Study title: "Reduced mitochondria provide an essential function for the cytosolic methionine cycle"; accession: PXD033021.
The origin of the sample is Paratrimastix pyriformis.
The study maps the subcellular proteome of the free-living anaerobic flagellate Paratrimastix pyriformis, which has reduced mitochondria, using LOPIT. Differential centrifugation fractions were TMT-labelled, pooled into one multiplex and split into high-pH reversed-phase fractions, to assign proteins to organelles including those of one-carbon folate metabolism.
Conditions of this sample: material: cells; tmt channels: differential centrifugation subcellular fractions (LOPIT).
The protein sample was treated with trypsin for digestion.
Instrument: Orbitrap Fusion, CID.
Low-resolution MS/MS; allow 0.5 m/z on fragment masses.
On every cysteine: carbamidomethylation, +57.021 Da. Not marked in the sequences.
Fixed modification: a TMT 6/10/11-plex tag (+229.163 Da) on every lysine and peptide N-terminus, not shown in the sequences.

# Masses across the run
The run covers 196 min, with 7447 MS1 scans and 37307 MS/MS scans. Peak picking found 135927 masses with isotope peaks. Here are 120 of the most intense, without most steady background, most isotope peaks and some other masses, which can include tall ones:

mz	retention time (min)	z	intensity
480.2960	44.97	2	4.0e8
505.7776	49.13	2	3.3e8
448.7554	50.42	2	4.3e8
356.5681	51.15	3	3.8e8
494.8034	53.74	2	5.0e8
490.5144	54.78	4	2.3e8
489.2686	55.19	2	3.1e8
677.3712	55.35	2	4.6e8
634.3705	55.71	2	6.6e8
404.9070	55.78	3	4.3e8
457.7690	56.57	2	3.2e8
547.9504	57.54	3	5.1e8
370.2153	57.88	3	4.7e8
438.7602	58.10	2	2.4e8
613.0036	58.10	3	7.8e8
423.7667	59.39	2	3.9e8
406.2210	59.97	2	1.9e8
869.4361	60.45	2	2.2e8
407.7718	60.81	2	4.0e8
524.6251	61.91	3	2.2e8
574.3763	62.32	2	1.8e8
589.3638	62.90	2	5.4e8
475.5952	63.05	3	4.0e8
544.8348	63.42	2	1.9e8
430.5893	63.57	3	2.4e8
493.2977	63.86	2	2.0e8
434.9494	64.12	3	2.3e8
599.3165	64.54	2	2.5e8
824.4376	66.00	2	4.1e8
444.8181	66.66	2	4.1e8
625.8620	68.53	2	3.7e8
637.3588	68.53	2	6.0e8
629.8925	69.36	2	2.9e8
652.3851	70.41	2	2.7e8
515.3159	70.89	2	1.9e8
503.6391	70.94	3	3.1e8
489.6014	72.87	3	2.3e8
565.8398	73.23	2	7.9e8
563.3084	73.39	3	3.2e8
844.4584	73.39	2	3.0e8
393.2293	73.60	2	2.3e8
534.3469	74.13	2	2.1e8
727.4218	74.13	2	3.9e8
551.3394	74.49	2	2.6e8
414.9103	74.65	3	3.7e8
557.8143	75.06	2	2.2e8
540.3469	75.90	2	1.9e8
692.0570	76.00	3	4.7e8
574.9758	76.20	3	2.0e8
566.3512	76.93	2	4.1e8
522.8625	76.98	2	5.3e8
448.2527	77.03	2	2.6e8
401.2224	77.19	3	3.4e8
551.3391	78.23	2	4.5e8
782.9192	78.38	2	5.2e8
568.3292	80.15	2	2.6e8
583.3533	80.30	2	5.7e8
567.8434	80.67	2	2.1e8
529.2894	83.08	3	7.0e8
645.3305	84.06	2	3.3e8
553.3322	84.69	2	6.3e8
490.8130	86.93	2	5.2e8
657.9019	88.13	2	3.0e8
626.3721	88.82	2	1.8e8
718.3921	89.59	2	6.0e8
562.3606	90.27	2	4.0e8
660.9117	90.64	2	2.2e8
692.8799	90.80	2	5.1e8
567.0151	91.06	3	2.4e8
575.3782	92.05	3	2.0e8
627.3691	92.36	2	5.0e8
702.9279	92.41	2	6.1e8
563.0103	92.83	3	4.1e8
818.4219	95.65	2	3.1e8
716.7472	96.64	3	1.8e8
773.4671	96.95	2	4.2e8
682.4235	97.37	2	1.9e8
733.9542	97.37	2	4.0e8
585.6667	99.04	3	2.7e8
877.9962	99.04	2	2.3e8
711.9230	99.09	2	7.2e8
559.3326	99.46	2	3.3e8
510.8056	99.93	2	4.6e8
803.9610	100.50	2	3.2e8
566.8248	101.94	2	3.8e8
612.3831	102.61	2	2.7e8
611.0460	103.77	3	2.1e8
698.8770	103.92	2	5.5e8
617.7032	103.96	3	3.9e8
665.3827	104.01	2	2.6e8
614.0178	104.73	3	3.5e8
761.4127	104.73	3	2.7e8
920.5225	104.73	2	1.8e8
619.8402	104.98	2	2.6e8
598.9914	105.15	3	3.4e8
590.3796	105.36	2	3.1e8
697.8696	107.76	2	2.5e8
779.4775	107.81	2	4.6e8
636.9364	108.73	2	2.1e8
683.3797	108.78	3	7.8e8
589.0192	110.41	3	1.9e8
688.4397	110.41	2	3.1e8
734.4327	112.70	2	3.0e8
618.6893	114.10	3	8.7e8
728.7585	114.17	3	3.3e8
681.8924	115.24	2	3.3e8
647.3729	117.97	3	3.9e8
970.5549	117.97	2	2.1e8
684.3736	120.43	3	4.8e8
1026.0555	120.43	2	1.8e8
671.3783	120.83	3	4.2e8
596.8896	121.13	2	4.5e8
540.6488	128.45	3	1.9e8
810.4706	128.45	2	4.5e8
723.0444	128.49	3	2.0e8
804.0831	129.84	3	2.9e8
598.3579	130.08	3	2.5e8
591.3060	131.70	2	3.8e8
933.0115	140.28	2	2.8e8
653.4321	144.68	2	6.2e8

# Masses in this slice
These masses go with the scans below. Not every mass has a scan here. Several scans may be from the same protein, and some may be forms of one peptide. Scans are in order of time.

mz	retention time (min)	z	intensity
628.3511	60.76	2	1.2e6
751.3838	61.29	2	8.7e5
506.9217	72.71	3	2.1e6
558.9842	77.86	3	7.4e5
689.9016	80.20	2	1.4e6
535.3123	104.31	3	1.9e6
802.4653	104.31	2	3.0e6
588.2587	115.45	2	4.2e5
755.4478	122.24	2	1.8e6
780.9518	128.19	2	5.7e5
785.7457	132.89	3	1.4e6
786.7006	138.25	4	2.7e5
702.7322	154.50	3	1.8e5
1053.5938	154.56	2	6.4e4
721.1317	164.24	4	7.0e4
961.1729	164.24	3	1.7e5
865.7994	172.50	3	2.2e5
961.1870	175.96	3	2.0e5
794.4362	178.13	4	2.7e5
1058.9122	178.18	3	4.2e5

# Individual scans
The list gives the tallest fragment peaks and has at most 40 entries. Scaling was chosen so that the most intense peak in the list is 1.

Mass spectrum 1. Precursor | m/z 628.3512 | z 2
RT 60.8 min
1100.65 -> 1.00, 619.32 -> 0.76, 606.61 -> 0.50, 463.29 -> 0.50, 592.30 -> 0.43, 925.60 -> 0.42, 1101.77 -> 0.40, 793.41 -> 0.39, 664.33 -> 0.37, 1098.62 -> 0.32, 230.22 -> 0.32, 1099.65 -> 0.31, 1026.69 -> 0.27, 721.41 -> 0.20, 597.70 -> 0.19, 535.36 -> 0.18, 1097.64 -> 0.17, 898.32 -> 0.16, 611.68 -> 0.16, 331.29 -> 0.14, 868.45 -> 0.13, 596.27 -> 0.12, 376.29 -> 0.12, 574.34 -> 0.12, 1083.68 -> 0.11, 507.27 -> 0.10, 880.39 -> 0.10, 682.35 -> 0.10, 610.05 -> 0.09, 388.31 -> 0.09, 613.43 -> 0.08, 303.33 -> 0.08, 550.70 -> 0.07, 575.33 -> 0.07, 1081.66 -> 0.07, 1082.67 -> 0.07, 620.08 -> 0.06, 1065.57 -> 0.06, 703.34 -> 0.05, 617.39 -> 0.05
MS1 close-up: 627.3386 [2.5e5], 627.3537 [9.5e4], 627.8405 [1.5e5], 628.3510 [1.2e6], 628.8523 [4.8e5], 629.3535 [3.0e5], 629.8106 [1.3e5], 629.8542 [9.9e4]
Plausible peptides: {"TGFEESK": "80%", "SAFEESK": "15%"}
The evidence is split between these peptides.
Source protein: Serine/threonine-protein kinase ppk5 (PAPYR_9378, A0ABQ8U8J0), if the peptide is right
Explained peaks, assuming the first: 376.29 -> y1, 463.29 -> y2, 592.30 -> y3, 721.41 -> y4, 868.45 -> y5, 925.60 -> y6, 331.29 -> b1, 388.31 -> b2, 535.36 -> b3, 664.33 -> b4, 793.41 -> b5, 880.39 -> b6, 574.34 -> y3-H2O, 703.34 -> y4-H2O, 303.33 -> a1, 507.27 -> a3, 619.32 -> parent-H2O^2

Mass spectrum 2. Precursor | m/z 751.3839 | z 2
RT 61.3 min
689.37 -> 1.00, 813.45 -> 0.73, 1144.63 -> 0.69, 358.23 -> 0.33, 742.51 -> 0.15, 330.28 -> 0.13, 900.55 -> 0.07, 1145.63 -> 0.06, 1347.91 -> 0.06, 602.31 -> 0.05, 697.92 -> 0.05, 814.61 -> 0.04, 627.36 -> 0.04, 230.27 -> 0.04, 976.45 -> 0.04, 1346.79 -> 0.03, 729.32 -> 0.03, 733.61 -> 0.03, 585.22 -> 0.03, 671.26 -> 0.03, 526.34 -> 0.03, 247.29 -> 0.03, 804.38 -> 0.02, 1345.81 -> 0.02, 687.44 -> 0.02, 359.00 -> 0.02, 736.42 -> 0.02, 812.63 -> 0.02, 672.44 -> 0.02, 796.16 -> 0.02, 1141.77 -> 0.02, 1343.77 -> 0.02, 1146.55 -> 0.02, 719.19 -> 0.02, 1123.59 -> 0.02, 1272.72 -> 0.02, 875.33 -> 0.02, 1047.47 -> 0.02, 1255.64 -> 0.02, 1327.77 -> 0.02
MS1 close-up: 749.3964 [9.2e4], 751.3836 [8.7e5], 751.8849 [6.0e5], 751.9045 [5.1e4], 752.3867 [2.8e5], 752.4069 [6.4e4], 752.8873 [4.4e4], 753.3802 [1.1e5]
Plausible peptides: {"QPATADSPGSWR": "99%"}
Source protein: Kinesin-associated protein 3 (PAPYR_283, A0ABQ8UZ41)
Explained peaks: 602.31 -> y5, 689.37 -> y6, 804.38 -> y7, 976.45 -> y9, 1047.47 -> y10, 1144.63 -> y11, 358.23 -> b1, 526.34 -> b3, 627.36 -> b4, 813.45 -> b6, 900.55 -> b7, 1141.77 -> b10, 1327.77 -> b11, 585.22 -> y5-NH3, 671.26 -> y6-H2O, 1123.59 -> b10-H2O, 330.28 -> a1, 742.51 -> parent-H2O^2, 814.61 -> b6 13C, 1145.63 -> y11 13C

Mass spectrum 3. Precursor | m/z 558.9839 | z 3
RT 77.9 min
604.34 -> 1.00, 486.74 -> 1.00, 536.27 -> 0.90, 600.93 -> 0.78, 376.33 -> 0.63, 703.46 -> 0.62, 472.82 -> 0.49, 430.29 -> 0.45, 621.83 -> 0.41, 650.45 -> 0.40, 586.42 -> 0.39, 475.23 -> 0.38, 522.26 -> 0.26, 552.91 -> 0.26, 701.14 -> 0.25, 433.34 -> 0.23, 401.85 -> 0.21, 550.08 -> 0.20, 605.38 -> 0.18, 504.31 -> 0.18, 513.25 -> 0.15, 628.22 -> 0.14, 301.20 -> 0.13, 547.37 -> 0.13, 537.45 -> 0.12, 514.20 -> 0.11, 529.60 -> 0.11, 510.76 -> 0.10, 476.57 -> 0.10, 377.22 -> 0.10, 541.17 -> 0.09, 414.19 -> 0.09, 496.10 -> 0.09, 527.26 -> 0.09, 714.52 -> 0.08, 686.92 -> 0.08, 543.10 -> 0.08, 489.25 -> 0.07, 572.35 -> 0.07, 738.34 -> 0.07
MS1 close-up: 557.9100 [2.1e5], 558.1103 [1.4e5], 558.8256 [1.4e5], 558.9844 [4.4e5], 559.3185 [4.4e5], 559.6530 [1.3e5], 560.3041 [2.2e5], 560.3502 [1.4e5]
Plausible peptides: {"FHCQGLVEVK": "99%"}
Source protein: dual-specificity kinase (PAPYR_503, A0ABQ8UVN9)
Explained peaks: 376.33 -> y1, 475.23 -> y2, 604.34 -> y3, 703.46 -> y4, 401.85 -> b4^2, 430.29 -> b5^2, 486.74 -> b6^2, 536.27 -> b7^2, 600.93 -> b8^2, 572.35 -> y8-H2O^2, 605.38 -> y3 13C

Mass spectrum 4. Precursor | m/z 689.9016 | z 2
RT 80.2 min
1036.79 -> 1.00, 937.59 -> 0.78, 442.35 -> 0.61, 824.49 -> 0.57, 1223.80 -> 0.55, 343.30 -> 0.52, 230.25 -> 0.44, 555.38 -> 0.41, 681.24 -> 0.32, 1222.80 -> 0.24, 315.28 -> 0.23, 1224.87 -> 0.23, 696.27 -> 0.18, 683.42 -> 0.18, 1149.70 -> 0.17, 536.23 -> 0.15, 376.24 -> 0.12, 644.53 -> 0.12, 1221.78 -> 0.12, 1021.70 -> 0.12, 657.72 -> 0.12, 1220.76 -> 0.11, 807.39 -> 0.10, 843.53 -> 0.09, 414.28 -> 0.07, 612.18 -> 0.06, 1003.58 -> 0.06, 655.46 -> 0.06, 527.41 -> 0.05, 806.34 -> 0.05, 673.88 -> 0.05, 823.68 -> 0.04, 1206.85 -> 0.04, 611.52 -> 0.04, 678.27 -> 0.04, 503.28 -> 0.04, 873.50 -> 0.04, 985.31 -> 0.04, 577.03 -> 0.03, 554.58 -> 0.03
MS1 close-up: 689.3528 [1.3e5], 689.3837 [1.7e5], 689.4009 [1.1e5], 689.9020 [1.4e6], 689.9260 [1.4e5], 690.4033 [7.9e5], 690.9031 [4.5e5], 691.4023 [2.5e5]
Plausible peptides: {"IVIQCCK": "99%"}
Source protein: UPF0505 protein C16orf62 (PAPYR_9680, A0ABQ8UAL4)
Explained peaks: 376.24 -> y1, 536.23 -> y2, 696.27 -> y3, 824.49 -> y4, 937.59 -> y5, 1036.79 -> y6, 343.30 -> b1, 442.35 -> b2, 555.38 -> b3, 683.42 -> b4, 843.53 -> b5, 1003.58 -> b6, 678.27 -> y3-H2O, 806.34 -> y4-H2O, 807.39 -> y4-NH3, 315.28 -> a1, 414.28 -> a2, 527.41 -> a3, 655.46 -> a4, 681.24 -> parent-H2O^2

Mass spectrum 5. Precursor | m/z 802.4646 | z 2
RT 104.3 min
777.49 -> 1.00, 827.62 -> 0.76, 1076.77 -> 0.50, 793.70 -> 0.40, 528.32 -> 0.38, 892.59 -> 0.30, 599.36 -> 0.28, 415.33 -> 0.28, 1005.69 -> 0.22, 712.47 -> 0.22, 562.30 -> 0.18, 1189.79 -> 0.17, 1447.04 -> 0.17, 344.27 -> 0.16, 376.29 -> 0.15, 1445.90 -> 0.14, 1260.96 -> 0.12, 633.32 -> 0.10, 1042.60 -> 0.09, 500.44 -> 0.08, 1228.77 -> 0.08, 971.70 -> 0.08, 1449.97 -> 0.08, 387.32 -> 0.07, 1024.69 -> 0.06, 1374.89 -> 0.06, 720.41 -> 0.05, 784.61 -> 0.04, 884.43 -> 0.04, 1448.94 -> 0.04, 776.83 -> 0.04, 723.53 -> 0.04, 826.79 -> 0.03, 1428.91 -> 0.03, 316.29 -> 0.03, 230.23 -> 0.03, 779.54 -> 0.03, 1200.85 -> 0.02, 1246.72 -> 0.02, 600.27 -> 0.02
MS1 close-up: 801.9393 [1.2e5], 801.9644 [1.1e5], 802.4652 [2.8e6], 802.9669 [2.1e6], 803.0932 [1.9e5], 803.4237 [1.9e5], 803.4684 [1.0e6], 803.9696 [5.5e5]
Plausible peptides: {"NAIALDGSAWK": "99%"}
Source protein: Ammonium transporter Rh type B-B (PAPYR_2032, A0ABQ8UTR1)
Explained peaks: 376.29 -> y1, 562.30 -> y2, 633.32 -> y3, 720.41 -> y4, 777.49 -> y5, 892.59 -> y6, 1005.69 -> y7, 1076.77 -> y8, 1189.79 -> y9, 1260.96 -> y10, 344.27 -> b1, 415.33 -> b2, 528.32 -> b3, 599.36 -> b4, 712.47 -> b5, 827.62 -> b6, 884.43 -> b7, 971.70 -> b8, 1042.60 -> b9, 1228.77 -> b10, 1024.69 -> b9-H2O, 316.29 -> a1, 387.32 -> a2, 500.44 -> a3, 1200.85 -> a10, 793.70 -> parent-H2O^2, 600.27 -> b4 13C

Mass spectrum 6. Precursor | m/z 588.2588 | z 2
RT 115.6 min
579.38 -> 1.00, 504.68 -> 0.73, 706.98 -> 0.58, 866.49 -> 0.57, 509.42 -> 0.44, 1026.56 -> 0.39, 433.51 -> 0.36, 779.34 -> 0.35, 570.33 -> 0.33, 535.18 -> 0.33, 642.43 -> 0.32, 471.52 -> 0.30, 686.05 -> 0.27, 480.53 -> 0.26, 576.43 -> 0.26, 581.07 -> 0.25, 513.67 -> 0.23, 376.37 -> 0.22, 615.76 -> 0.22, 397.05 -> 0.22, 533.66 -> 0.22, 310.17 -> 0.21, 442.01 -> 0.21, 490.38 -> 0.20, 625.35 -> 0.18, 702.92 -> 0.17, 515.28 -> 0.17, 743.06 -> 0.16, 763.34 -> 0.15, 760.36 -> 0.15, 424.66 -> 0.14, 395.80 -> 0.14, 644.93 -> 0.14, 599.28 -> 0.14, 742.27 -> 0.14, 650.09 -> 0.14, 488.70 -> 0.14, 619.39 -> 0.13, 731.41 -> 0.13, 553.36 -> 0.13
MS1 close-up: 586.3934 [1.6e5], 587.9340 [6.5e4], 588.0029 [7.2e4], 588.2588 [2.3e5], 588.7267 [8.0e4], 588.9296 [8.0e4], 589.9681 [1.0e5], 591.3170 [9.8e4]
Plausible peptides: {"LFCESCM": "95%"}
Source protein: Kinesin-associated protein 3 (PAPYR_283, A0ABQ8UZ41)
Explained peaks: 310.17 -> y2, 397.05 -> y3, 490.38 -> b2, 779.34 -> b4, 866.49 -> b5, 1026.56 -> b6, 579.38 -> parent-H2O^2

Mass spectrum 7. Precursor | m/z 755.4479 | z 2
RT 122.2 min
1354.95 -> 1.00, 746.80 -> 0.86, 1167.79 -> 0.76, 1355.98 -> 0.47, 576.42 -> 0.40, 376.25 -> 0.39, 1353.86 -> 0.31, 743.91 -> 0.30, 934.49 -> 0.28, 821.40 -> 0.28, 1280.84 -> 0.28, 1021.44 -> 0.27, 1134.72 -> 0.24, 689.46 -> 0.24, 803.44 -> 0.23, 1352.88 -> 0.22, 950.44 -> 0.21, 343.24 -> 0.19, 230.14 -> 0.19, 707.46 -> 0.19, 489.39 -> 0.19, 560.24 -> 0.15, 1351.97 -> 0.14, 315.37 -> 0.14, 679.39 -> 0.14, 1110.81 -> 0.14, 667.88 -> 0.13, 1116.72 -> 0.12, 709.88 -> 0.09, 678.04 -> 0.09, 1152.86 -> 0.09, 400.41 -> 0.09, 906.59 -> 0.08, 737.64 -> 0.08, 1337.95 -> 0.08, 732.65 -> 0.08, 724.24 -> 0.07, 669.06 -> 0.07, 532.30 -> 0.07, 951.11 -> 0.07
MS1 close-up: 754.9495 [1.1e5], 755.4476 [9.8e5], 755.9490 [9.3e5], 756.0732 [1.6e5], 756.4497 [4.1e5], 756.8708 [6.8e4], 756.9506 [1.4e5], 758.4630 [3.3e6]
Plausible peptides: {"LGCFNLSLK": "99%"}
Source protein: histone deacetylase (PAPYR_2884, A0ABQ8URG7)
Explained peaks: 376.25 -> y1, 489.39 -> y2, 576.42 -> y3, 689.46 -> y4, 950.44 -> y6, 1167.79 -> y8, 343.24 -> b1, 400.41 -> b2, 560.24 -> b3, 707.46 -> b4, 821.40 -> b5, 934.49 -> b6, 1021.44 -> b7, 1134.72 -> b8, 315.37 -> a1, 532.30 -> a3, 679.39 -> a4, 803.44 -> y5 or b5-H2O, 746.80 -> parent-H2O^2

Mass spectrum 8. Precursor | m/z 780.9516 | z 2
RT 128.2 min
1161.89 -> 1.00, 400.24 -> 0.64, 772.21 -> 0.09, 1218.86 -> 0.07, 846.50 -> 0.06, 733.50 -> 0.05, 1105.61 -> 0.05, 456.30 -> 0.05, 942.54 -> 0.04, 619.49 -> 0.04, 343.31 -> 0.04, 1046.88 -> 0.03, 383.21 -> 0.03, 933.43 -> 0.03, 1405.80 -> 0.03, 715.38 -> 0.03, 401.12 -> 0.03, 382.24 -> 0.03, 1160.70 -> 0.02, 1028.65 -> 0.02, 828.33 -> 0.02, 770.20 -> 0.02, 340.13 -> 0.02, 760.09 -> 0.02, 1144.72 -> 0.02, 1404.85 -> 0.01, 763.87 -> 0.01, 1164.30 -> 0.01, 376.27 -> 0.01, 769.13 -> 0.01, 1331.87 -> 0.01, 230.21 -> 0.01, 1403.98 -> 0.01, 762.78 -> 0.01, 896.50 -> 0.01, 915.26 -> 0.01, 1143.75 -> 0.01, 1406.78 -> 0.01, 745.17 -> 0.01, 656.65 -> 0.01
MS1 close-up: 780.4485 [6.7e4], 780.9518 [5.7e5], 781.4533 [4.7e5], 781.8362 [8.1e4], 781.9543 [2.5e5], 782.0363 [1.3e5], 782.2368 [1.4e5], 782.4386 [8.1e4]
Plausible peptides: {"LLYNLSLDPAGR": "99%"}
Source protein: Kinesin-associated protein 3 (PAPYR_283, A0ABQ8UZ41)
Explained peaks: 400.24 -> y4, 942.54 -> y9, 1105.61 -> y10, 1218.86 -> y11, 343.31 -> b1, 456.30 -> b2, 619.49 -> b3, 733.50 -> b4, 846.50 -> b5, 933.43 -> b6, 1046.88 -> b7, 1161.89 -> b8, 382.24 -> y4-H2O, 383.21 -> y4-NH3, 1028.65 -> b7-H2O, 772.21 -> parent-H2O^2, 401.12 -> y4 13C

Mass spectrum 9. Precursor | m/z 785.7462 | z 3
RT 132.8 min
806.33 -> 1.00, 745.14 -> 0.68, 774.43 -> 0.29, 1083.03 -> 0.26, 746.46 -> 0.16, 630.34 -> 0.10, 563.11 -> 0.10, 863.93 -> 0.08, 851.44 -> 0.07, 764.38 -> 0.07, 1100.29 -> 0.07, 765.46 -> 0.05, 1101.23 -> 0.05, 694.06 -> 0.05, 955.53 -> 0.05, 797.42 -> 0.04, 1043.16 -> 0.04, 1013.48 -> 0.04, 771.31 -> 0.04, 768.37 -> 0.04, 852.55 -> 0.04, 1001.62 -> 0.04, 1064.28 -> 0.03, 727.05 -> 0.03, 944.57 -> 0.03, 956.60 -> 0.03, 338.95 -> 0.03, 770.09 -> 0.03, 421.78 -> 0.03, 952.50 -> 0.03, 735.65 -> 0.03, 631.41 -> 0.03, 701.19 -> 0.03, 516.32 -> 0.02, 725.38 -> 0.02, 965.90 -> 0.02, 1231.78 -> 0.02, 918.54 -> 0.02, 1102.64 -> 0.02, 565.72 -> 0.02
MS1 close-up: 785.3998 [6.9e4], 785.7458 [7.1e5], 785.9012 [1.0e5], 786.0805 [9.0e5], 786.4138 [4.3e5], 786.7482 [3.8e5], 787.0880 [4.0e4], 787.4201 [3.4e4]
Plausible peptides: {"TALDDPLFEYGVETFRPR": "90%"}
Source protein: Uncharacterized protein (PAPYR_738, A0ABQ8UZC0)
Explained peaks: 563.11 -> y9^2, 806.33 -> y13^2, 863.93 -> y14^2, 630.34 -> b4, 745.14 -> b5, 955.53 -> b7, 1102.64 -> b8, 1231.78 -> b9, 944.57 -> y8-NH3, 1083.03 -> b17-NH3^2, 631.41 -> b4 13C, 956.60 -> b7 13C

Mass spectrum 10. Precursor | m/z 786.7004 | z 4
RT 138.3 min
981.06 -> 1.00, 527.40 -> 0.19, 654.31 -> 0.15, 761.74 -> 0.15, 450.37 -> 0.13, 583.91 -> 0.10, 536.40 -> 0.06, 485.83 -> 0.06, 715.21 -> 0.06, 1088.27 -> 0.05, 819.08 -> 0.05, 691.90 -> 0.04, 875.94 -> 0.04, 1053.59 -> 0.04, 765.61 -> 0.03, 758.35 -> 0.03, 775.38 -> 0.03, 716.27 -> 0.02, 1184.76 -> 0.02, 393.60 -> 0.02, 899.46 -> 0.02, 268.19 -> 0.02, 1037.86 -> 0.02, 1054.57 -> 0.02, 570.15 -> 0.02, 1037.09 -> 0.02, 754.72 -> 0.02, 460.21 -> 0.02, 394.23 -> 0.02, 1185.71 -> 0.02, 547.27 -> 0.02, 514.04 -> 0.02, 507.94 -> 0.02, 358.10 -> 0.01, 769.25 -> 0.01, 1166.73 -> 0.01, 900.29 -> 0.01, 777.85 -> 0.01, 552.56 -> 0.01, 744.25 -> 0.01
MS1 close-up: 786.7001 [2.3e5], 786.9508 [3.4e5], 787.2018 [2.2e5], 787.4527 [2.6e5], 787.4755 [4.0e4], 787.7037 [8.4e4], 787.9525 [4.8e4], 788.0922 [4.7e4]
Plausible peptides: {"DDSPAALATLPLLDPAHIPARPPIVPTR": "90%"}
Source protein: Peptidase M16C associated domain-containing protein (PAPYR_8697, A0ABQ8UEQ7)
Explained peaks: 761.74 -> y14^2, 819.08 -> y15^2, 875.94 -> y16^2, 981.06 -> y18^2, 654.31 -> y18^3, 691.90 -> y19^3, 715.21 -> b5, 450.37 -> b7^2, 485.83 -> b8^2, 536.40 -> b9^2, 1184.76 -> b10, 1053.59 -> b9-H2O, 527.40 -> b9-H2O^2, 758.35 -> a6, 583.91 -> y16^3 or b10-H2O^2, 716.27 -> b5 13C, 1054.57 -> b9-H2O 13C, 1185.71 -> b10 13C

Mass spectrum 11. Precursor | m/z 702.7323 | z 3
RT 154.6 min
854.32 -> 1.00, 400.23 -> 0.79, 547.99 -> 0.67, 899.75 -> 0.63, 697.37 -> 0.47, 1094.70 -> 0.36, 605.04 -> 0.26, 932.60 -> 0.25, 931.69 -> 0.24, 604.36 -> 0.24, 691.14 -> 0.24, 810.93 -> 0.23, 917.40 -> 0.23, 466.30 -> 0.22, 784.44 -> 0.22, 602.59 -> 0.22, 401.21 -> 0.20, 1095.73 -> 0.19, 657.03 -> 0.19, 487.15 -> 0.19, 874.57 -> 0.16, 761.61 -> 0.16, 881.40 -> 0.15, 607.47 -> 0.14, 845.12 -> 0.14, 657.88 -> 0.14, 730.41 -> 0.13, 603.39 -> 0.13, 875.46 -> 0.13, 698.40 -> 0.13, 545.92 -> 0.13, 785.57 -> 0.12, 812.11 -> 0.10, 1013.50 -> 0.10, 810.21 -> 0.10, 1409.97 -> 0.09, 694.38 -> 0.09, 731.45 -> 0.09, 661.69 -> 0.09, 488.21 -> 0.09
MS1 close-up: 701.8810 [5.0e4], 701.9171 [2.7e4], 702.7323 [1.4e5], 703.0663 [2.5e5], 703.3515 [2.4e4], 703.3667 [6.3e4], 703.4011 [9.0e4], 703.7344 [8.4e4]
Plausible peptides: {"FIIGTIGYLDSPLSPGAR": "99%"}
Source protein: Peptidase M16C associated domain-containing protein (PAPYR_8697, A0ABQ8UEQ7)
Explained peaks: 400.23 -> y4, 487.15 -> y5, 697.37 -> y7, 784.44 -> y8, 761.61 -> b5, 874.57 -> b6, 931.69 -> b7, 466.30 -> b7^2, 1094.70 -> b8, 547.99 -> b8^2, 604.36 -> b9^2, 810.93 -> b13^2, 854.32 -> b14^2, 845.12 -> b14-H2O^2, 401.21 -> y4 13C, 698.40 -> y7 13C, 785.57 -> y8 13C, 1095.73 -> b8 13C

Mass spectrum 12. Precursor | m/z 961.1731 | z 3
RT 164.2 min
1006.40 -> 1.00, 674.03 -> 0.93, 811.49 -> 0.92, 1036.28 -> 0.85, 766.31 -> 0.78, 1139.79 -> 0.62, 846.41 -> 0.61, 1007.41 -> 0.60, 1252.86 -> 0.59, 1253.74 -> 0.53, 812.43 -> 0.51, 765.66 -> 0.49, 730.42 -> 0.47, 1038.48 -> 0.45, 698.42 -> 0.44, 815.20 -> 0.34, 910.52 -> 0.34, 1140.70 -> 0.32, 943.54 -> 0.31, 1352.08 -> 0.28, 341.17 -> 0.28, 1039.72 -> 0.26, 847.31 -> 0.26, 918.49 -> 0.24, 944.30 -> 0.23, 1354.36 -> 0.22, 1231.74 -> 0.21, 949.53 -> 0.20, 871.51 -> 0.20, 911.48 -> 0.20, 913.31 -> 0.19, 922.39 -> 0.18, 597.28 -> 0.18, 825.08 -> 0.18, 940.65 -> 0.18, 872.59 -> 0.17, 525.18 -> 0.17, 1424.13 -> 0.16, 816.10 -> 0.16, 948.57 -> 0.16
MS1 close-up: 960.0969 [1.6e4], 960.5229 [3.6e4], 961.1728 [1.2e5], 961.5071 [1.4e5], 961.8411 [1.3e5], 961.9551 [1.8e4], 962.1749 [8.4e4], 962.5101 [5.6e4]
Plausible peptides: {"AWCAQCPQDLAVITQVLTTALHR": "99%"}
Source protein: Kinesin-associated protein 3 (PAPYR_283, A0ABQ8UZ41)
Explained peaks: 597.28 -> y5, 698.42 -> y6, 811.49 -> y7, 910.52 -> y8, 1038.48 -> y9, 1139.79 -> y10, 1252.86 -> y11, 846.41 -> b5, 1006.40 -> b6, 1231.74 -> b8, 766.31 -> b11^2, 815.20 -> b12^2, 922.39 -> b14^2, 1036.28 -> b16^2, 1354.36 -> b22^2, 812.43 -> y7 13C, 847.31 -> b5 13C, 911.48 -> y8 13C, 1007.41 -> b6 13C, 1140.70 -> y10 13C, 1253.74 -> y11 13C

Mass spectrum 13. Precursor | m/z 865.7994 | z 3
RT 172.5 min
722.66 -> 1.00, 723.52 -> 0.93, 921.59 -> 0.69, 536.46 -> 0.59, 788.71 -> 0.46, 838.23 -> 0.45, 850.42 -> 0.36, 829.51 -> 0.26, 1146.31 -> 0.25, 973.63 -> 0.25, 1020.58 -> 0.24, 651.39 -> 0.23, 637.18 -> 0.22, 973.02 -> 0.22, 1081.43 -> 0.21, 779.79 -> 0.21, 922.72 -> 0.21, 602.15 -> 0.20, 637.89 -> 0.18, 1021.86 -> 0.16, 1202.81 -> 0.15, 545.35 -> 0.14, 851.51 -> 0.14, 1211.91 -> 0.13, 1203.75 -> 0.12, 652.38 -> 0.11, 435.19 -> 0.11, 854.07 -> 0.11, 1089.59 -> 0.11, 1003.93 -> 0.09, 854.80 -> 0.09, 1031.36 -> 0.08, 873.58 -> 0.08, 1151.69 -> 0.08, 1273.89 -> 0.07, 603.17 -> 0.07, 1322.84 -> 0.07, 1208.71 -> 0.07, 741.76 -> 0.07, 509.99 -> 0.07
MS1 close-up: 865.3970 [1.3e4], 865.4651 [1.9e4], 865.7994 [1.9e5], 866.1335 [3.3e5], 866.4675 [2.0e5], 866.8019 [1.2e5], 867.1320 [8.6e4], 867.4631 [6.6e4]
Plausible peptides: {"LFLGAADTALANGMVAQADTFLR": "99%"}
Source protein: UPF0505 protein C16orf62 (PAPYR_9680, A0ABQ8UAL4)
Explained peaks: 435.19 -> y3, 536.46 -> y4, 651.39 -> y5, 722.66 -> y6, 850.42 -> y7, 921.59 -> y8, 1020.58 -> y9, 1151.69 -> y10, 1208.71 -> y11, 1322.84 -> y12, 509.99 -> b8^2, 1089.59 -> b9, 1202.81 -> b10, 602.15 -> b10^2, 1273.89 -> b11, 788.71 -> b14^2, 838.23 -> b15^2, 873.58 -> b16^2, 973.02 -> b18^2, 1081.43 -> b20^2, 779.79 -> b14-H2O^2, 1021.86 -> b19-H2O^2, 652.38 -> y5 13C, 851.51 -> y7 13C, 922.72 -> y8 13C, 1203.75 -> b10 13C

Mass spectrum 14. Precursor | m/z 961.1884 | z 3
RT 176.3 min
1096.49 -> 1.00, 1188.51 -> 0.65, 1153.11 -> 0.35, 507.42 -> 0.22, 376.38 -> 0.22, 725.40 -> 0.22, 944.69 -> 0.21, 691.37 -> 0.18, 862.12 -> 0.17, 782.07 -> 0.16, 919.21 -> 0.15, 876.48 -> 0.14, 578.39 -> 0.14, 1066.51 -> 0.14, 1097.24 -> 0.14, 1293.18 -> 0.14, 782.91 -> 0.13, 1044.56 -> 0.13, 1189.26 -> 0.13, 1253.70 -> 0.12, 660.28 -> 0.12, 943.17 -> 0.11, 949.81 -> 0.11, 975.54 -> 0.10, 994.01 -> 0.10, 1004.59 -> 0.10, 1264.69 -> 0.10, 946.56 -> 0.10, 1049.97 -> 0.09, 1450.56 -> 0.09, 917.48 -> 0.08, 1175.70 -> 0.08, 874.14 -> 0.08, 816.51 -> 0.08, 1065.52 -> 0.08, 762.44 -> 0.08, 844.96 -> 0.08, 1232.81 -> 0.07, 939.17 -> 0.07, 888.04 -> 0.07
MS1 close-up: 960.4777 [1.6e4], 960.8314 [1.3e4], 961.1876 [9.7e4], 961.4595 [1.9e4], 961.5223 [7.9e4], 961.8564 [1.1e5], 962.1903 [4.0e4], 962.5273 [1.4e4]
Plausible peptides: {"AFQAFDGVQQQLCLAVNALAMK": "99%"}
Source protein: UPF0505 protein C16orf62 (PAPYR_9680, A0ABQ8UAL4)
Explained peaks: 376.38 -> y1, 507.42 -> y2, 578.39 -> y3, 691.37 -> y4, 762.44 -> y5, 876.48 -> y6, 975.54 -> y7, 660.28 -> y10^2, 844.96 -> y13^2, 1044.56 -> y17^2, 1065.52 -> b8, 725.40 -> b11^2, 782.07 -> b12^2, 862.12 -> b13^2, 1096.49 -> b18^2, 1188.51 -> b20^2, 1253.70 -> b21^2, 1175.70 -> b9-H2O

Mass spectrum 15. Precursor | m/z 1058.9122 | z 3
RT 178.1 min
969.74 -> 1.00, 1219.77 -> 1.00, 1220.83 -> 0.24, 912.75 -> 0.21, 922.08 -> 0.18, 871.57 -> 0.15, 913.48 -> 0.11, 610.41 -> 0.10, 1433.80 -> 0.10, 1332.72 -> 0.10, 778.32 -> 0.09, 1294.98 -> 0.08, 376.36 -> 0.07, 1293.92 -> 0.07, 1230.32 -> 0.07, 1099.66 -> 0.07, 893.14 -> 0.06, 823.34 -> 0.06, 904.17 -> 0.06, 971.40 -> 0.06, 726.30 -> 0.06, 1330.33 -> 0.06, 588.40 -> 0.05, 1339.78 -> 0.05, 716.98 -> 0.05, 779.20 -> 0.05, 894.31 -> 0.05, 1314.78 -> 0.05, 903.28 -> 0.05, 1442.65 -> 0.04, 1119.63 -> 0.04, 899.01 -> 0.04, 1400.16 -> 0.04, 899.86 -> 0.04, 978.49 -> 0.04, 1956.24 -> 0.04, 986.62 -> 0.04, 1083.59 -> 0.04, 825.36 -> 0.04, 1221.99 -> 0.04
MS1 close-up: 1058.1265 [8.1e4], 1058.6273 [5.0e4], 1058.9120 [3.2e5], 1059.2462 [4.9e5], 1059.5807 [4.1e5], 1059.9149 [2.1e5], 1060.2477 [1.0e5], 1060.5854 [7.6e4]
Plausible peptides: {"SLSAEPTALSQQLDATIPDLFEELK": "90%"}
Source protein: RAD50-interacting protein 1 (PAPYR_4774, A0ABQ8UML3)
Explained peaks: 376.36 -> y1, 1219.77 -> y8, 610.41 -> y8^2, 1332.72 -> y9, 1433.80 -> y10, 588.40 -> b4, 986.62 -> b8, 1099.66 -> b9, 1442.65 -> b12, 778.32 -> b13^2, 871.57 -> b15^2, 1956.24 -> b17, 978.49 -> b17^2, 1400.16 -> b24^2, 969.74 -> b17-H2O^2, 922.08 -> b16^2 or y14-H2O^2, 1220.83 -> y8 13C

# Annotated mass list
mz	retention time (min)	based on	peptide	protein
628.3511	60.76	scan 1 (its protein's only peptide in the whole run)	TGFEESK (uncertain)	Serine/threonine-protein kinase ppk5 (A0ABQ8U8J0), if the peptide is right (rests on one peptide)
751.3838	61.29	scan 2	QPATADSPGSWR	Kinesin-associated protein 3 (A0ABQ8UZ41)
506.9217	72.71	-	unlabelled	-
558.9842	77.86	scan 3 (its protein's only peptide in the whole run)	FHCQGLVEVK	dual-specificity kinase (A0ABQ8UVN9) (rests on one peptide)
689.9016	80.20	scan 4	IVIQCCK	UPF0505 protein C16orf62 (A0ABQ8UAL4)
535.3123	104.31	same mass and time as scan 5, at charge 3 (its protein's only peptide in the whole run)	NAIALDGSAWK	Ammonium transporter Rh type B-B (A0ABQ8UTR1) (rests on one peptide)
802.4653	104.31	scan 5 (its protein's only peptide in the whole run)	NAIALDGSAWK	Ammonium transporter Rh type B-B (A0ABQ8UTR1) (rests on one peptide)
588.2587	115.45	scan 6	LFCESCM	Kinesin-associated protein 3 (A0ABQ8UZ41)
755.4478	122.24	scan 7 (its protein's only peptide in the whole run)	LGCFNLSLK	histone deacetylase (A0ABQ8URG7) (rests on one peptide)
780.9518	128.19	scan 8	LLYNLSLDPAGR	Kinesin-associated protein 3 (A0ABQ8UZ41)
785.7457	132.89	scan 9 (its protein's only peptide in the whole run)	TALDDPLFEYGVETFRPR	Uncharacterized protein (A0ABQ8UZC0) (rests on one peptide)
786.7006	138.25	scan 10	DDSPAALATLPLLDPAHIPARPPIVPTR	Peptidase M16C associated domain-containing protein (A0ABQ8UEQ7)
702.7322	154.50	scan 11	FIIGTIGYLDSPLSPGAR	Peptidase M16C associated domain-containing protein (A0ABQ8UEQ7)
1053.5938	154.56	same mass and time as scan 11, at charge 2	FIIGTIGYLDSPLSPGAR	Peptidase M16C associated domain-containing protein (A0ABQ8UEQ7)
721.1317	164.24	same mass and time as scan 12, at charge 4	AWCAQCPQDLAVITQVLTTALHR	Kinesin-associated protein 3 (A0ABQ8UZ41)
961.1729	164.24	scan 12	AWCAQCPQDLAVITQVLTTALHR	Kinesin-associated protein 3 (A0ABQ8UZ41)
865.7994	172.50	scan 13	LFLGAADTALANGMVAQADTFLR	UPF0505 protein C16orf62 (A0ABQ8UAL4)
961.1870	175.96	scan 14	AFQAFDGVQQQLCLAVNALAMK	UPF0505 protein C16orf62 (A0ABQ8UAL4)
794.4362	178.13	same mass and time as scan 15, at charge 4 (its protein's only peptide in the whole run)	SLSAEPTALSQQLDATIPDLFEELK	RAD50-interacting protein 1 (A0ABQ8UML3) (rests on one peptide)
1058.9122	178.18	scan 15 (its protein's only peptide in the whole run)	SLSAEPTALSQQLDATIPDLFEELK	RAD50-interacting protein 1 (A0ABQ8UML3) (rests on one peptide)

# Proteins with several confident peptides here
- Scans 2, 6, 8 and 12: 4 peptides of Kinesin-associated protein 3 (PAPYR_283, A0ABQ8UZ41). These scans cover residues 36-42, 419-441, 741-752 and 1199-1210 of its 1689 residues.
- Scans 4, 13 and 14: 3 peptides of UPF0505 protein C16orf62 (PAPYR_9680, A0ABQ8UAL4). These scans cover residues 159-165, 747-768 and 808-830 of its 1117 residues.
- Scans 10 and 11: 2 peptides of Peptidase M16C associated domain-containing protein (PAPYR_8697, A0ABQ8UEQ7). These scans cover residues 833-860 and 1362-1379 of its 1475 residues.